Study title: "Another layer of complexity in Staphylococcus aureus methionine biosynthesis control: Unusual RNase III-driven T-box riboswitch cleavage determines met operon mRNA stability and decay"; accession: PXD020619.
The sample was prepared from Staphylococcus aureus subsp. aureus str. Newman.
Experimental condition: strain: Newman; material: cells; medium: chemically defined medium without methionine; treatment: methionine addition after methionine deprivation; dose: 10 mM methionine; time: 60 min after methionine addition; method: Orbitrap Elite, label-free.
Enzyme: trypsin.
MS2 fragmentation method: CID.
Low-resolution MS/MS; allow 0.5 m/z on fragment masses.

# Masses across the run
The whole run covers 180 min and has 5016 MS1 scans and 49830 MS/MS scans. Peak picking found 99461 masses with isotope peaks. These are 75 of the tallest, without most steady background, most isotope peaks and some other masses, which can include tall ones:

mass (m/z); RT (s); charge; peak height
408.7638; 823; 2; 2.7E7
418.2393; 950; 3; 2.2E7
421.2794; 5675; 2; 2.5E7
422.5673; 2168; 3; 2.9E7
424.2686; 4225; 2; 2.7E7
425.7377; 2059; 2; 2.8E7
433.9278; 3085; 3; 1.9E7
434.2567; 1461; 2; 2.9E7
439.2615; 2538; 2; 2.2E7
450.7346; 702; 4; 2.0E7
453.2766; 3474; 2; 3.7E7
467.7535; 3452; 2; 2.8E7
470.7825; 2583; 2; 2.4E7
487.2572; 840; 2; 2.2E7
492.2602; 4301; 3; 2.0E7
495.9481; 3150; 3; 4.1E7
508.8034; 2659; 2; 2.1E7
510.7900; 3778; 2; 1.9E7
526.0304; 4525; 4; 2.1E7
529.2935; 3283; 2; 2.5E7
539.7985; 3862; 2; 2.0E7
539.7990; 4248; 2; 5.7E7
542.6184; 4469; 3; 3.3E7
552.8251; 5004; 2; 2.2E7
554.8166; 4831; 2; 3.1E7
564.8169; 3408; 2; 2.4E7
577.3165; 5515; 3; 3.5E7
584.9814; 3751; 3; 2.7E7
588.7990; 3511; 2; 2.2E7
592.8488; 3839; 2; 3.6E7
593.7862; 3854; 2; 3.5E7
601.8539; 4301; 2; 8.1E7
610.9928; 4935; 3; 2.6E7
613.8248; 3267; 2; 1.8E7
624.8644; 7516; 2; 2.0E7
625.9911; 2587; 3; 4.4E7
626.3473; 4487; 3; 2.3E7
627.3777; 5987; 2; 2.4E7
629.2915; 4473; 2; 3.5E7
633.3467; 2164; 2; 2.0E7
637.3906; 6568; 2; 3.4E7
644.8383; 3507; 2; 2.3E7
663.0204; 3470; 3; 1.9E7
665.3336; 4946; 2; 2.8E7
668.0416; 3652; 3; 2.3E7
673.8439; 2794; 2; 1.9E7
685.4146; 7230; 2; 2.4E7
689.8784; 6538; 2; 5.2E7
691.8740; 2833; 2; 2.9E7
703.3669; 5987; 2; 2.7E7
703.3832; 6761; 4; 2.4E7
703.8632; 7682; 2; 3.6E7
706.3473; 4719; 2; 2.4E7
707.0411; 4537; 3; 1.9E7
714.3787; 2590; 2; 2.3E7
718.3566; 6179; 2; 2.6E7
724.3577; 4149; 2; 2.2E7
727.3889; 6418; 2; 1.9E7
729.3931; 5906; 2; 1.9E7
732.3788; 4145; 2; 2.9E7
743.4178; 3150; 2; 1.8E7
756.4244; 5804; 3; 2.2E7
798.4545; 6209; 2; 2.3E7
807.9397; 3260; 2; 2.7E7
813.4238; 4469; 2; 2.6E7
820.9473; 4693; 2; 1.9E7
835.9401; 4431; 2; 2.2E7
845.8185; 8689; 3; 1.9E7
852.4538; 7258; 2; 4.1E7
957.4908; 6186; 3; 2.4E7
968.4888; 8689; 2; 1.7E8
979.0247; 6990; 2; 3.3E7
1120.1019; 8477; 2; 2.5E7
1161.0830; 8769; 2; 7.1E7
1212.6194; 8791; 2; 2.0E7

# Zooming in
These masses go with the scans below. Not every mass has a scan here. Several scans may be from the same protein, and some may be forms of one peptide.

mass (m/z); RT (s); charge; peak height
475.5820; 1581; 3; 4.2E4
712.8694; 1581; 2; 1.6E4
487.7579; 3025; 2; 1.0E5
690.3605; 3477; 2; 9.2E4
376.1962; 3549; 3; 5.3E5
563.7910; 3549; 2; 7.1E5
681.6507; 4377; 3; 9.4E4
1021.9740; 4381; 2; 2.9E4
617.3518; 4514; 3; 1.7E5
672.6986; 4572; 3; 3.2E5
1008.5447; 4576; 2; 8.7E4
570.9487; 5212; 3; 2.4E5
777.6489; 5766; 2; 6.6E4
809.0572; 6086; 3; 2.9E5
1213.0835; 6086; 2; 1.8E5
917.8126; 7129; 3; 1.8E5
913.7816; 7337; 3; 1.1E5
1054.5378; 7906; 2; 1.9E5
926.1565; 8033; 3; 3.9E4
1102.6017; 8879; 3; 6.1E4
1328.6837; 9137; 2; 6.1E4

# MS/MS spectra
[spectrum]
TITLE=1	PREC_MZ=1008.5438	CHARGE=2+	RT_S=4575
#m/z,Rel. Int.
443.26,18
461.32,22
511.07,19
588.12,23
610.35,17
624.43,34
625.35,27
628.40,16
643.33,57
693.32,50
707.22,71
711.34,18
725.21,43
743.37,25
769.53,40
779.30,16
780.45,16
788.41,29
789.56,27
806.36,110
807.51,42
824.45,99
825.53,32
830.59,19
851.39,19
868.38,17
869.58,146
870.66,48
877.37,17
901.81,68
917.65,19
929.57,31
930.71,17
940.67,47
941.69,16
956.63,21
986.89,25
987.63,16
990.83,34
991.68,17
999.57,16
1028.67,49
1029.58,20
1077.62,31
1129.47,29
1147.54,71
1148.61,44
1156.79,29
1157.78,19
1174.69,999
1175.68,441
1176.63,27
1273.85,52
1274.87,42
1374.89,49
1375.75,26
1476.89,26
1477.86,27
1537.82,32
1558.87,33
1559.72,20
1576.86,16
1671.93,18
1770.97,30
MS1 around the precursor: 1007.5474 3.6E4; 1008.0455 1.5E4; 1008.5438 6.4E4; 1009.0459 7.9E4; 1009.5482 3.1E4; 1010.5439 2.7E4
Best match: TITYYTVPHAPAQDIVVK
Match confidence: very high
Explained peaks: 461.32 -> b4-H2O | 588.12 -> y11++ | 624.43 -> b5-H2O | 743.37 -> b6 | 769.53 -> y14++ | 824.45 -> b7-H2O | 869.58 -> y8 | 870.66 -> y8 13C | 901.81 -> y16++ | 940.67 -> y9 | 941.69 -> y9 13C | 1077.62 -> y10 | 1147.54 -> b10 | 1148.61 -> b10 13C | 1156.79 -> y11-H2O | 1174.69 -> y11 | 1175.68 -> y11 13C | 1273.85 -> y12 | 1274.87 -> y12 13C | 1374.89 -> y13 | 1375.75 -> y13 13C | 1537.82 -> y14 | 1558.87 -> b14 | 1559.72 -> b14 13C | 1671.93 -> b15 | 1770.97 -> b16

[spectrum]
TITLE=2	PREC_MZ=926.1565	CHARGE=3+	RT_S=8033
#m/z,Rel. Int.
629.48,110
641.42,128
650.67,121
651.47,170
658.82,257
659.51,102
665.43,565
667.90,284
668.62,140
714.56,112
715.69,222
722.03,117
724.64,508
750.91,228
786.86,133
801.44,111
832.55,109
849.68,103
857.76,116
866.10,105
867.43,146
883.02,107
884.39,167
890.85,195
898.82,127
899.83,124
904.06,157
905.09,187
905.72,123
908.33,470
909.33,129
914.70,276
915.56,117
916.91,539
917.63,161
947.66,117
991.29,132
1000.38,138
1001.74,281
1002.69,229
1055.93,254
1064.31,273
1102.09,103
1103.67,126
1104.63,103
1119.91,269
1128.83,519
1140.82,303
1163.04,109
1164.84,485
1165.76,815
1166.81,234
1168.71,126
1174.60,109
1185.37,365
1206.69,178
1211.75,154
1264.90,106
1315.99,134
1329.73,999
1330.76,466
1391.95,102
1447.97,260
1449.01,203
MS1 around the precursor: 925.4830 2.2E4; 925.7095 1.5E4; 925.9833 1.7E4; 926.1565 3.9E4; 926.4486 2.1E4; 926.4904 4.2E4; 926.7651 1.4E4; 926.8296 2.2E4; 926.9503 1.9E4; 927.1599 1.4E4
Best match: [Carbamidomethyl]-TNVIHSGLTLLQIPEGVDWDGEVVK
Match confidence: very low
Close rivals: TNVIH[Carbamidomethyl]SGLTLLQIPEGVDWDGEVVK (very low)
Explained peaks for the first candidate: 665.43 -> y12++ | 667.90 -> b12++ | 722.03 -> y13++ | 724.64 -> b13++ | 832.55 -> y7 | 866.10 -> b16++ | 1103.67 -> y10 | 1104.63 -> y10 13C | 1206.69 -> b11 | 1315.99 -> b24++ | 1329.73 -> y12 | 1330.76 -> y12 13C | 1447.97 -> b13 | 1449.01 -> b13 13C

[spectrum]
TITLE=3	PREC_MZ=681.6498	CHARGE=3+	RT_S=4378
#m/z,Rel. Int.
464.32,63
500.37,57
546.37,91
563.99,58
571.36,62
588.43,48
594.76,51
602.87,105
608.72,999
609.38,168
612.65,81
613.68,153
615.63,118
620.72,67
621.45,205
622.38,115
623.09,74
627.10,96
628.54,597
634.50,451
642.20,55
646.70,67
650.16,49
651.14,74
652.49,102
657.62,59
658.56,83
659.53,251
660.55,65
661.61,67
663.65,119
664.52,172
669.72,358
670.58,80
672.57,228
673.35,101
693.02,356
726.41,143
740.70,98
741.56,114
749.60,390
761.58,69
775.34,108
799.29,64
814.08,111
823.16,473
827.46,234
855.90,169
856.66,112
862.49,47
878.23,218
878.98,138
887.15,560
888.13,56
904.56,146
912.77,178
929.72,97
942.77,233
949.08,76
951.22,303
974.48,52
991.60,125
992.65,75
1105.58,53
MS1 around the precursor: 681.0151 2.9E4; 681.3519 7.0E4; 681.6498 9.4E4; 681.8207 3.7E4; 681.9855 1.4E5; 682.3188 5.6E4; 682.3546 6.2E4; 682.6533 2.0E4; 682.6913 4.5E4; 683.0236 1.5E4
Best match: AAQQFIGTHDFTGFC[Carbamidomethyl]SQK
Match confidence: very high
Explained peaks: 546.37 -> b5 | 608.72 -> b11++ | 634.50 -> y16+++ | 659.53 -> b6 or b12++ | 664.52 -> y11++ | 693.02 -> y12++ | 726.41 -> y6 | 749.60 -> y13++ | 761.58 -> b14++ | 823.16 -> y14++ | 827.46 -> y7 | 887.15 -> y15++ | 949.08 -> b17++ | 951.22 -> y16++ | 974.48 -> y8

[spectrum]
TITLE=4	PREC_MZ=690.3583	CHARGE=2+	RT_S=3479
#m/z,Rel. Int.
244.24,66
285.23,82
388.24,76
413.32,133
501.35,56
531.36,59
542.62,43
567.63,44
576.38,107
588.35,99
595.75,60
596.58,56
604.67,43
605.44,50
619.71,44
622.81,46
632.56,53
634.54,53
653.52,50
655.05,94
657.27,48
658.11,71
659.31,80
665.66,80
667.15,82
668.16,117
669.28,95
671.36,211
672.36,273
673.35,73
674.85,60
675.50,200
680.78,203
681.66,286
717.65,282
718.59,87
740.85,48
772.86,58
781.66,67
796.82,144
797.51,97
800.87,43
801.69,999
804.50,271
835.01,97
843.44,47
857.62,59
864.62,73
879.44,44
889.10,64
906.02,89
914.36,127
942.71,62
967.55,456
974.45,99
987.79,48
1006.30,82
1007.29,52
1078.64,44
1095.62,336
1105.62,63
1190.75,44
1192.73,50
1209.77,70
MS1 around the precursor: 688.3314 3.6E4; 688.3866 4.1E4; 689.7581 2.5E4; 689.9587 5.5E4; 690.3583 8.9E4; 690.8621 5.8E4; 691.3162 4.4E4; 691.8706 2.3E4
Best match: [Carbamidomethyl]-LNQYESSLIQK
Match confidence: high
Explained peaks: 285.23 -> b2 | 388.24 -> y3 | 413.32 -> b3 | 501.35 -> y4 | 576.38 -> b4 | 588.35 -> y5 | 605.44 -> y10++ | 675.50 -> y6 | 681.66 -> prec-H2O++ | 804.50 -> y7 | 879.44 -> b7 | 967.55 -> y8 | 974.45 -> b8-H2O | 1078.64 -> y9-NH3 | 1095.62 -> y9 | 1105.62 -> b9 | 1209.77 -> y10

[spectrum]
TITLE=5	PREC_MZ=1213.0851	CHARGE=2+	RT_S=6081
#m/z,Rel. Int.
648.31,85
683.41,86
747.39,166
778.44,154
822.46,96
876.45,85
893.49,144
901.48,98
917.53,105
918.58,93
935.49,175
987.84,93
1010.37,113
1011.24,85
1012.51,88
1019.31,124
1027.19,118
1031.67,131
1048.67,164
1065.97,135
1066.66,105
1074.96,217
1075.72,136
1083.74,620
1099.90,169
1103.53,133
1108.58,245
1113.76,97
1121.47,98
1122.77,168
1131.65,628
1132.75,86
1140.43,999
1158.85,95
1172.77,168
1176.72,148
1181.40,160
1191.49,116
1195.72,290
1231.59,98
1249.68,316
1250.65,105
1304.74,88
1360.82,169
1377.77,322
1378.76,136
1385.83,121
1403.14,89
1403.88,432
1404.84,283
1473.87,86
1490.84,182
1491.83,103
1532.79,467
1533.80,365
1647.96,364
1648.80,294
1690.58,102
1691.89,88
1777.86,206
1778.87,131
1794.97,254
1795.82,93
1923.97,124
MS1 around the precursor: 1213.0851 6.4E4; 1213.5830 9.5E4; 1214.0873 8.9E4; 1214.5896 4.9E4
Best match: LNQYESSLIQKVEDM[Oxidation]QNELQ
Match confidence: very high
Explained peaks: 648.31 -> b5 | 778.44 -> y6 | 822.46 -> b7 | 876.45 -> y7-NH3 | 893.49 -> y7 | 917.53 -> b8-H2O | 935.49 -> b8 | 1031.67 -> b9-NH3 | 1048.67 -> b9 | 1083.74 -> b18++ | 1099.90 -> y18++ | 1103.53 -> y9-H2O | 1121.47 -> y9 | 1140.43 -> b19++ | 1176.72 -> b10 | 1249.68 -> y10 | 1250.65 -> y10 13C | 1304.74 -> b11 | 1377.77 -> y11 | 1378.76 -> y11 13C | 1385.83 -> b12-H2O | 1403.88 -> b12 | 1404.84 -> b12 13C | 1490.84 -> y12 | 1491.83 -> y12 13C | 1532.79 -> b13 | 1533.80 -> b13 13C | 1647.96 -> b14 | 1648.80 -> b14 13C | 1777.86 -> y15 or b15-NH3 | 1794.97 -> b15 | 1795.82 -> b15 13C

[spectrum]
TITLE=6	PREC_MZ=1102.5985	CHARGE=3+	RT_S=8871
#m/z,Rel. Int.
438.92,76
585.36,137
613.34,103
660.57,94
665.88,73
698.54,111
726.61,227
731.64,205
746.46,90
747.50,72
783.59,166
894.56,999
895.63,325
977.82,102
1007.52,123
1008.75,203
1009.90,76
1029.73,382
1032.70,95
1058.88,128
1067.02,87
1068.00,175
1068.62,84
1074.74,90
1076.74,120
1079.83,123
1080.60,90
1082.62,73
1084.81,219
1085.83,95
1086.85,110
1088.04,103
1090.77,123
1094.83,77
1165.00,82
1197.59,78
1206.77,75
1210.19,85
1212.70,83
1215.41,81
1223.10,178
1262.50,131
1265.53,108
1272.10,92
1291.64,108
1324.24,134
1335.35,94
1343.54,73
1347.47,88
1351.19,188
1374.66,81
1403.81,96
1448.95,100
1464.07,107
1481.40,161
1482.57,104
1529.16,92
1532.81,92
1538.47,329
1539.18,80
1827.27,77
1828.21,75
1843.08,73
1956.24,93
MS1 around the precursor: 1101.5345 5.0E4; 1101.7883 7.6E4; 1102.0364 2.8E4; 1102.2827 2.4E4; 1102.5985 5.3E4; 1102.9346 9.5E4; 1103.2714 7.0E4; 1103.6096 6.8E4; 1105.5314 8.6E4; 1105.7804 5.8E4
Best match: M[Oxidation]LS[Dehydrated]VAIIGPGAVGTTIAYELQQSLPHTTLIGR
Match confidence: high
Explained peaks: 438.92 -> y8-H2O++ | 613.34 -> b6 | 660.57 -> y6 | 698.54 -> a7 | 726.61 -> b7 | 731.64 -> b16-H2O++ | 783.59 -> b8 | 894.56 -> y8 | 895.63 -> y8 13C | 1007.52 -> y9 | 1008.75 -> b11 | 1009.90 -> b11 13C | 1076.74 -> y10-H2O | 1079.83 -> a12 | 1094.83 -> y10 | 1165.00 -> b13 | 1197.59 -> b24-H2O++ | 1206.77 -> b24++ | 1262.50 -> y24++ | 1347.47 -> y26++ | 1374.66 -> b27++ | 1403.81 -> y27++ | 1464.07 -> y13 | 1481.40 -> b29++ | 1529.16 -> b30-H2O++ | 1827.27 -> y16 | 1828.21 -> y16 13C | 1843.08 -> b19 | 1956.24 -> b20

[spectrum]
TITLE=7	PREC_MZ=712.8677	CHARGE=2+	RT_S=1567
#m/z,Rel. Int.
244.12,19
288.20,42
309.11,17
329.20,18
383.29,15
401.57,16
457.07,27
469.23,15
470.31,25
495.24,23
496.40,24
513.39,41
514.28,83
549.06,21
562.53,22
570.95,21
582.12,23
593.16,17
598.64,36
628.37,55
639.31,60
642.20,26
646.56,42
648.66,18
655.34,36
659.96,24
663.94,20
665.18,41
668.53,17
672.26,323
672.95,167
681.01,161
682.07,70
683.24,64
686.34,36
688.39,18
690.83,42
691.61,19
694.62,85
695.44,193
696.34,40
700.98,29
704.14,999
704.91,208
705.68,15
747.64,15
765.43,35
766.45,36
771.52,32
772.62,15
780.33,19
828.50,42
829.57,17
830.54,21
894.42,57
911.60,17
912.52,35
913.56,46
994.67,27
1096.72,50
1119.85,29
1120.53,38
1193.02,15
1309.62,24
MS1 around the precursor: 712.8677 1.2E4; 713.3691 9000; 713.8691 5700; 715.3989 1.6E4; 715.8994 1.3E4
Best match: QTVAIM[Oxidation]HNPEIR
Match confidence: very high
Explained peaks: 288.20 -> y2 | 329.20 -> b3 | 495.24 -> b5-H2O | 514.28 -> y4 | 628.37 -> y5 | 704.14 -> prec-H2O++ | 765.43 -> y6 | 912.52 -> y7 | 1096.72 -> y9 | 1120.53 -> b10-NH3

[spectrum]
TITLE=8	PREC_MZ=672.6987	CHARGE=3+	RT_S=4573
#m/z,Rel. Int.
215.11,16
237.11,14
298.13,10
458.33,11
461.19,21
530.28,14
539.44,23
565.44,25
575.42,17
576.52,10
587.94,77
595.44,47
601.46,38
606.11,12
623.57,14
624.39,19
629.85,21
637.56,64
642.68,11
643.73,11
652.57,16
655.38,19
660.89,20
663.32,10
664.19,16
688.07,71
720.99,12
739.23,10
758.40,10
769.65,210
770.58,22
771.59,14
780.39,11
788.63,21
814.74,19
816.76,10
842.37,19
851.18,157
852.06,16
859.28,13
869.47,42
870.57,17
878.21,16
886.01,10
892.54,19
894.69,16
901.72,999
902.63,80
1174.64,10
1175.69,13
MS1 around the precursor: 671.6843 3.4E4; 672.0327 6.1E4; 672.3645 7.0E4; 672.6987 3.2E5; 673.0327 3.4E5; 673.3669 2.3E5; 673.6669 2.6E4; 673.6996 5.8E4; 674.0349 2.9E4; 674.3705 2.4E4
Same neutral mass as scan 1, at another charge and at about the same time. Shared peaks include scan 1's y8, y11++, y14++ and y16++.
Best match: TITYYTVPHAPAQDIVVK
Match confidence: very high
Explained peaks: 461.19 -> b4-H2O | 565.44 -> b10-H2O++ | 587.94 -> y11++ | 601.46 -> y16+++ | 637.56 -> y12++ | 688.07 -> y13++ | 769.65 -> y14++ | 851.18 -> y15++ | 869.47 -> y8 | 870.57 -> y8 13C | 901.72 -> y16++

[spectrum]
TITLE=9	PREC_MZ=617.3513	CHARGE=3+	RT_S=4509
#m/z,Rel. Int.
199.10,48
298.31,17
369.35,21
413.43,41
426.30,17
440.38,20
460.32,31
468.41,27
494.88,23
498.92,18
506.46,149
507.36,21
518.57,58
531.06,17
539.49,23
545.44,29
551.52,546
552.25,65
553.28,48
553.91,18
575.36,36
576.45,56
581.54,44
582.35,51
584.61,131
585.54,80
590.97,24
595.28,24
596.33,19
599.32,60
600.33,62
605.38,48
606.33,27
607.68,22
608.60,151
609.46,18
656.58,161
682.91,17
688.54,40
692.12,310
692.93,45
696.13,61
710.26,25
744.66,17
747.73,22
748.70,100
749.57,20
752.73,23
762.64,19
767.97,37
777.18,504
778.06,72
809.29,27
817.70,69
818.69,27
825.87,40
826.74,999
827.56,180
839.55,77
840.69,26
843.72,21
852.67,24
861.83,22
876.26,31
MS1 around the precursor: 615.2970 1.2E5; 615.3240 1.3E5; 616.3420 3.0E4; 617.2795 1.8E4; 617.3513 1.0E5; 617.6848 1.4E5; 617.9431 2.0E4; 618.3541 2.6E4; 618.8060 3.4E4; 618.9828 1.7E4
Best match: VVVGIAGKDGEHLDLLSK
Match confidence: very high
Explained peaks: 199.10 -> b2 | 460.32 -> y4 | 468.41 -> b5 | 506.46 -> y9++ | 539.49 -> b6 | 551.52 -> y16+++ | 575.36 -> y5 | 584.61 -> y17+++ | 656.58 -> y12++ | 688.54 -> y6 | 692.12 -> y13++ | 748.70 -> y14++ | 777.18 -> y15++ | 826.74 -> y16++ | 839.55 -> b9 | 840.69 -> b9 13C

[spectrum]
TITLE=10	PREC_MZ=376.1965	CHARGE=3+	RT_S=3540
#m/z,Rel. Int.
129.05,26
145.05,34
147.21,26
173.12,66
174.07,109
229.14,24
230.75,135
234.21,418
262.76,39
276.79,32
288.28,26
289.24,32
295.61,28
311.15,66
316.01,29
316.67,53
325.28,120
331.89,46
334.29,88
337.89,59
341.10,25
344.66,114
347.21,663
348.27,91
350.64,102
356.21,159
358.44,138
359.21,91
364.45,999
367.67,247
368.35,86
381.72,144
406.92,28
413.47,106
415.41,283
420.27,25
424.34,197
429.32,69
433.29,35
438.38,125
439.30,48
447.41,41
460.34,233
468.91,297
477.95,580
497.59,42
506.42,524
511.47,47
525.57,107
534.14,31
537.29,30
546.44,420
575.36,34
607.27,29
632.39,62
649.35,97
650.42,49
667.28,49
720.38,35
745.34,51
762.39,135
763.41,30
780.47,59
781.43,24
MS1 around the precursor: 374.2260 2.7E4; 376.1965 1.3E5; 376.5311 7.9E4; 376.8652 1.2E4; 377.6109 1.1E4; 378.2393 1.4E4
Against scan 9, the neutral mass is about 723.46 Da lighter. The peaks in common include scan 9's y4, y5 and y9++.
Best match: DGEHLDLLSK
Match confidence: very high
Explained peaks: 145.05 -> a2 | 147.21 -> y1 | 173.12 -> b2 | 174.07 -> y3++ | 230.75 -> y4++ | 234.21 -> y2 | 276.79 -> b5++ | 288.28 -> y5++ | 325.28 -> b6-H2O++ | 334.29 -> b6++ | 344.66 -> y6++ | 347.21 -> y3 | 381.72 -> b7-H2O++ | 413.47 -> y7++ | 438.38 -> b8-H2O++ | 447.41 -> b8++ | 460.34 -> y4 | 468.91 -> y8-H2O++ | 477.95 -> y8++ | 506.42 -> y9++ | 575.36 -> y5 | 649.35 -> b6-H2O | 650.42 -> b6-H2O 13C | 667.28 -> b6 | 762.39 -> b7-H2O | 763.41 -> b7-H2O 13C | 780.47 -> b7 | 781.43 -> b7 13C

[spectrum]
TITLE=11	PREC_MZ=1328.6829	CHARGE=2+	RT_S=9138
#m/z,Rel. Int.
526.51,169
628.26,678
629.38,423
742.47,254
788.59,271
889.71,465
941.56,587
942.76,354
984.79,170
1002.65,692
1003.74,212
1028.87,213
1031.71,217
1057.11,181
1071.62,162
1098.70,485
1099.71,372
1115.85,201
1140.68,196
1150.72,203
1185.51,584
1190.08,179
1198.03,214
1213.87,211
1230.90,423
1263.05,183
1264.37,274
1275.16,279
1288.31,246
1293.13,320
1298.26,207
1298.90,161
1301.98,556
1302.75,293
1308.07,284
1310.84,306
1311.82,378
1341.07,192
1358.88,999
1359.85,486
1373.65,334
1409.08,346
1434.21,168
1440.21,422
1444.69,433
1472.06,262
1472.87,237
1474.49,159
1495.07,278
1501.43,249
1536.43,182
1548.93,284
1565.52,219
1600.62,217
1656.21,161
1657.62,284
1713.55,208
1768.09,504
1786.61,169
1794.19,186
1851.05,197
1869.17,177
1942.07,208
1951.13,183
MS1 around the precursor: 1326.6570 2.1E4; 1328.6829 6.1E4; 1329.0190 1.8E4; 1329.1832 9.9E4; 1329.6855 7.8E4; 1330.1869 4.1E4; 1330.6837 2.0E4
Best match: no reliable match

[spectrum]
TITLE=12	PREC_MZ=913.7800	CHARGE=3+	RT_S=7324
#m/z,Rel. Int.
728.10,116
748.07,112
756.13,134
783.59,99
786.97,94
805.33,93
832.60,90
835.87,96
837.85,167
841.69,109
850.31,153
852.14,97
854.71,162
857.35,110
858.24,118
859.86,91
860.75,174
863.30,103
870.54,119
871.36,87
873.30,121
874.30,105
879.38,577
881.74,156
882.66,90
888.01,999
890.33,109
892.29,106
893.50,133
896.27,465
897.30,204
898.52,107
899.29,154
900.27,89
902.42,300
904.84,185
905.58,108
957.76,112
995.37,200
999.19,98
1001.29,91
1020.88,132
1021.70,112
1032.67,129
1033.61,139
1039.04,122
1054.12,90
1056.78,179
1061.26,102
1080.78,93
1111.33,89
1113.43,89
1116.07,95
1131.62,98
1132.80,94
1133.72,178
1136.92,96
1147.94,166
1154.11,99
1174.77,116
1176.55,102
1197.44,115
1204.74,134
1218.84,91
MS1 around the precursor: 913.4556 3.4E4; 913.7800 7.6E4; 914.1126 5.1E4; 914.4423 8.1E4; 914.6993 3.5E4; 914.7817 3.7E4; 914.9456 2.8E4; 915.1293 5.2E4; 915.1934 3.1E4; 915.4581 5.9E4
Best match: no confident match

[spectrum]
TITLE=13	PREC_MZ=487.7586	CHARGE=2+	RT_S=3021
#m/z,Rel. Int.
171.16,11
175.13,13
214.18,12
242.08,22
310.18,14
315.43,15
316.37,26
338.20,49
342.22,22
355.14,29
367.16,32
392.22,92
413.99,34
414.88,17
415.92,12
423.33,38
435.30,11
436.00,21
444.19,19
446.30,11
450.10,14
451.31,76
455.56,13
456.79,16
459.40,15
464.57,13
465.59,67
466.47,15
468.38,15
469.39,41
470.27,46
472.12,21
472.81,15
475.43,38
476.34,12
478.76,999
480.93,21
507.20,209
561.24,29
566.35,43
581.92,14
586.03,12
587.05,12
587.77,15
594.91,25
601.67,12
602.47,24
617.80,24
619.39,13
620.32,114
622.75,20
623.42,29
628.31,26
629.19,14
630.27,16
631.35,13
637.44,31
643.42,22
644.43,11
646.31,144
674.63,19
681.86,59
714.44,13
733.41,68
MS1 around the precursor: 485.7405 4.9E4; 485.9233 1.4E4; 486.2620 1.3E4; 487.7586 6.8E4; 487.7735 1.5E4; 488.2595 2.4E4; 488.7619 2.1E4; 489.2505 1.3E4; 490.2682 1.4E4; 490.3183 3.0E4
Best match: QLLLDGC[Carbamidomethyl]R
Match confidence: very high
Explained peaks: 242.08 -> b2 | 338.20 -> b3-NH3 | 392.22 -> y3 | 451.31 -> b4-NH3 | 478.76 -> prec-H2O++ | 507.20 -> y4 | 566.35 -> b5-NH3 | 620.32 -> y5 | 623.42 -> b6-NH3 | 733.41 -> y6

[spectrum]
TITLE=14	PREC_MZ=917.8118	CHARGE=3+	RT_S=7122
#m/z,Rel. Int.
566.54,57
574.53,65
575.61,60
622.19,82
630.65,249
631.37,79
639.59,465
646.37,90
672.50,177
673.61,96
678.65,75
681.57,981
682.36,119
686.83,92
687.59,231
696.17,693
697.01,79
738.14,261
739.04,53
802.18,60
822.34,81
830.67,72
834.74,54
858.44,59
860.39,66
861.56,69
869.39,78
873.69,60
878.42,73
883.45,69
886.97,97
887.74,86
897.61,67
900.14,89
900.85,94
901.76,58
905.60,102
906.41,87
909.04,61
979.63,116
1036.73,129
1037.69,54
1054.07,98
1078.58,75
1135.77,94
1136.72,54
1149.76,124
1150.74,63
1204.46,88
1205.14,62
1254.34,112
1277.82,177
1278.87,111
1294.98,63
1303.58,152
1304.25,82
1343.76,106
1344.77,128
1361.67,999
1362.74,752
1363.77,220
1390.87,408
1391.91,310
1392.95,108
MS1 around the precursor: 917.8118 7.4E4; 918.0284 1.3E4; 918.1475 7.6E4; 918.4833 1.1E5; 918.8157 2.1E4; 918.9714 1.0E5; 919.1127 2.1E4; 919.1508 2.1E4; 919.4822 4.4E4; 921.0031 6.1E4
Best match: TNVIHSGLTLLQIPEGVDW[Dioxidation]DGEVVK
Match confidence: very low
Explained peaks: 630.65 -> b12-H2O++ | 639.59 -> b12++ | 646.37 -> y6 | 672.50 -> y12-H2O++ | 681.57 -> y12++ | 696.17 -> b13++ | 738.14 -> y13++ | 802.18 -> y14++ | 858.44 -> y15++ | 886.97 -> b17++ | 905.60 -> b9-H2O | 979.63 -> y8 | 1036.73 -> b10 | 1037.69 -> b10 13C | 1078.58 -> y9 | 1149.76 -> b11 | 1150.74 -> b11 13C | 1204.46 -> b22++ | 1277.82 -> b12 | 1278.87 -> b12 13C | 1303.58 -> b24++ | 1361.67 -> y12 | 1362.74 -> y12 13C | 1390.87 -> b13 | 1391.91 -> b13 13C

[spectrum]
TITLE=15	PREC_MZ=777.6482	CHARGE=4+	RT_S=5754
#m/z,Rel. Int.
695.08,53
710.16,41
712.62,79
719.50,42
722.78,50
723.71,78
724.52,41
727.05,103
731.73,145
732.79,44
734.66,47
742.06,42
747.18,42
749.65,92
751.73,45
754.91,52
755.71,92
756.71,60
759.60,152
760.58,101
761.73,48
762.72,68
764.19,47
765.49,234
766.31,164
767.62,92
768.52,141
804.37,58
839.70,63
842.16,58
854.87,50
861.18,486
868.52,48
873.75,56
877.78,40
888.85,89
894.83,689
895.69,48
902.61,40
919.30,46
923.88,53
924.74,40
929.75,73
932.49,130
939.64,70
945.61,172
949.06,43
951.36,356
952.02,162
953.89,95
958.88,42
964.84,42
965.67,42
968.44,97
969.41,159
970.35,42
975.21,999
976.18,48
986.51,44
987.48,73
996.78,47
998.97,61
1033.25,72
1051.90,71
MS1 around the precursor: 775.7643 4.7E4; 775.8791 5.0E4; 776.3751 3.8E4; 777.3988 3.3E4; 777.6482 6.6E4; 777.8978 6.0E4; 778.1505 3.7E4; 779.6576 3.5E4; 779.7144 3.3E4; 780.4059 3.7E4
Best match: unknown

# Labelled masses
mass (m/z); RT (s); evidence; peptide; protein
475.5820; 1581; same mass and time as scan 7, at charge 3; QTVAIM[Oxidation]HNPEIR; panE
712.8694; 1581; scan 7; QTVAIM[Oxidation]HNPEIR; panE
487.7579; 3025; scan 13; QLLLDGC[Carbamidomethyl]R; panE
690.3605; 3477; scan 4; [Carbamidomethyl]-LNQYESSLIQK; purE
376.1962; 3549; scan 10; DGEHLDLLSK; mtlF
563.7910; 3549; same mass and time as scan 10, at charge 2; DGEHLDLLSK; mtlF
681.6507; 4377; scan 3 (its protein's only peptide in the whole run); AAQQFIGTHDFTGFC[Carbamidomethyl]SQK; truA (rests on one peptide)
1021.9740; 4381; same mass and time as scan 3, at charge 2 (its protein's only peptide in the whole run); AAQQFIGTHDFTGFC[Carbamidomethyl]SQK; truA (rests on one peptide)
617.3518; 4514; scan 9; VVVGIAGKDGEHLDLLSK; mtlF
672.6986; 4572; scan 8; TITYYTVPHAPAQDIVVK; panE
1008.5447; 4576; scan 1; TITYYTVPHAPAQDIVVK; panE
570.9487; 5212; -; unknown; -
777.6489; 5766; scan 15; unknown; -
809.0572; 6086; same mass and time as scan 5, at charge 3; LNQYESSLIQKVEDM[Oxidation]QNELQ; purE
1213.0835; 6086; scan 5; LNQYESSLIQKVEDM[Oxidation]QNELQ; purE
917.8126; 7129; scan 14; TNVIHSGLTLLQIPEGVDW[Dioxidation]DGEVVK (only a guess); mtlF, if the peptide is right
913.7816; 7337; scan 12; unknown; -
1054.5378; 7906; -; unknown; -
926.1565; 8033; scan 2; [Carbamidomethyl]-TNVIHSGLTLLQIPEGVDWDGEVVK (only a guess); mtlF, if the peptide is right
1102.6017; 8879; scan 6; M[Oxidation]LS[Dehydrated]VAIIGPGAVGTTIAYELQQSLPHTTLIGR; panE
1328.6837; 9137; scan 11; unknown; -

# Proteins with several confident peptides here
- Scans 1, 6, 7, 8 and 13: 4 peptides of 2-dehydropantoate 2-reductase (panE, A0A0H3KJ19). These scans cover residues 1-32, 36-53, 184-195 and 200-207 of its 286 residues.
- Scans 4 and 5: 2 peptides of N5-carboxyaminoimidazole ribonucleotide mutase (purE, A0A0H3K7Y1). These scans cover residues 141-160 of its 160 residues.
- Scans 9 and 10: 2 peptides of Mannitol-specific phosphotransferase enzyme IIA component (mtlF, P0A0D7). These scans cover residues 95-112 of its 144 residues. Scans 2 and 14 may belong here too.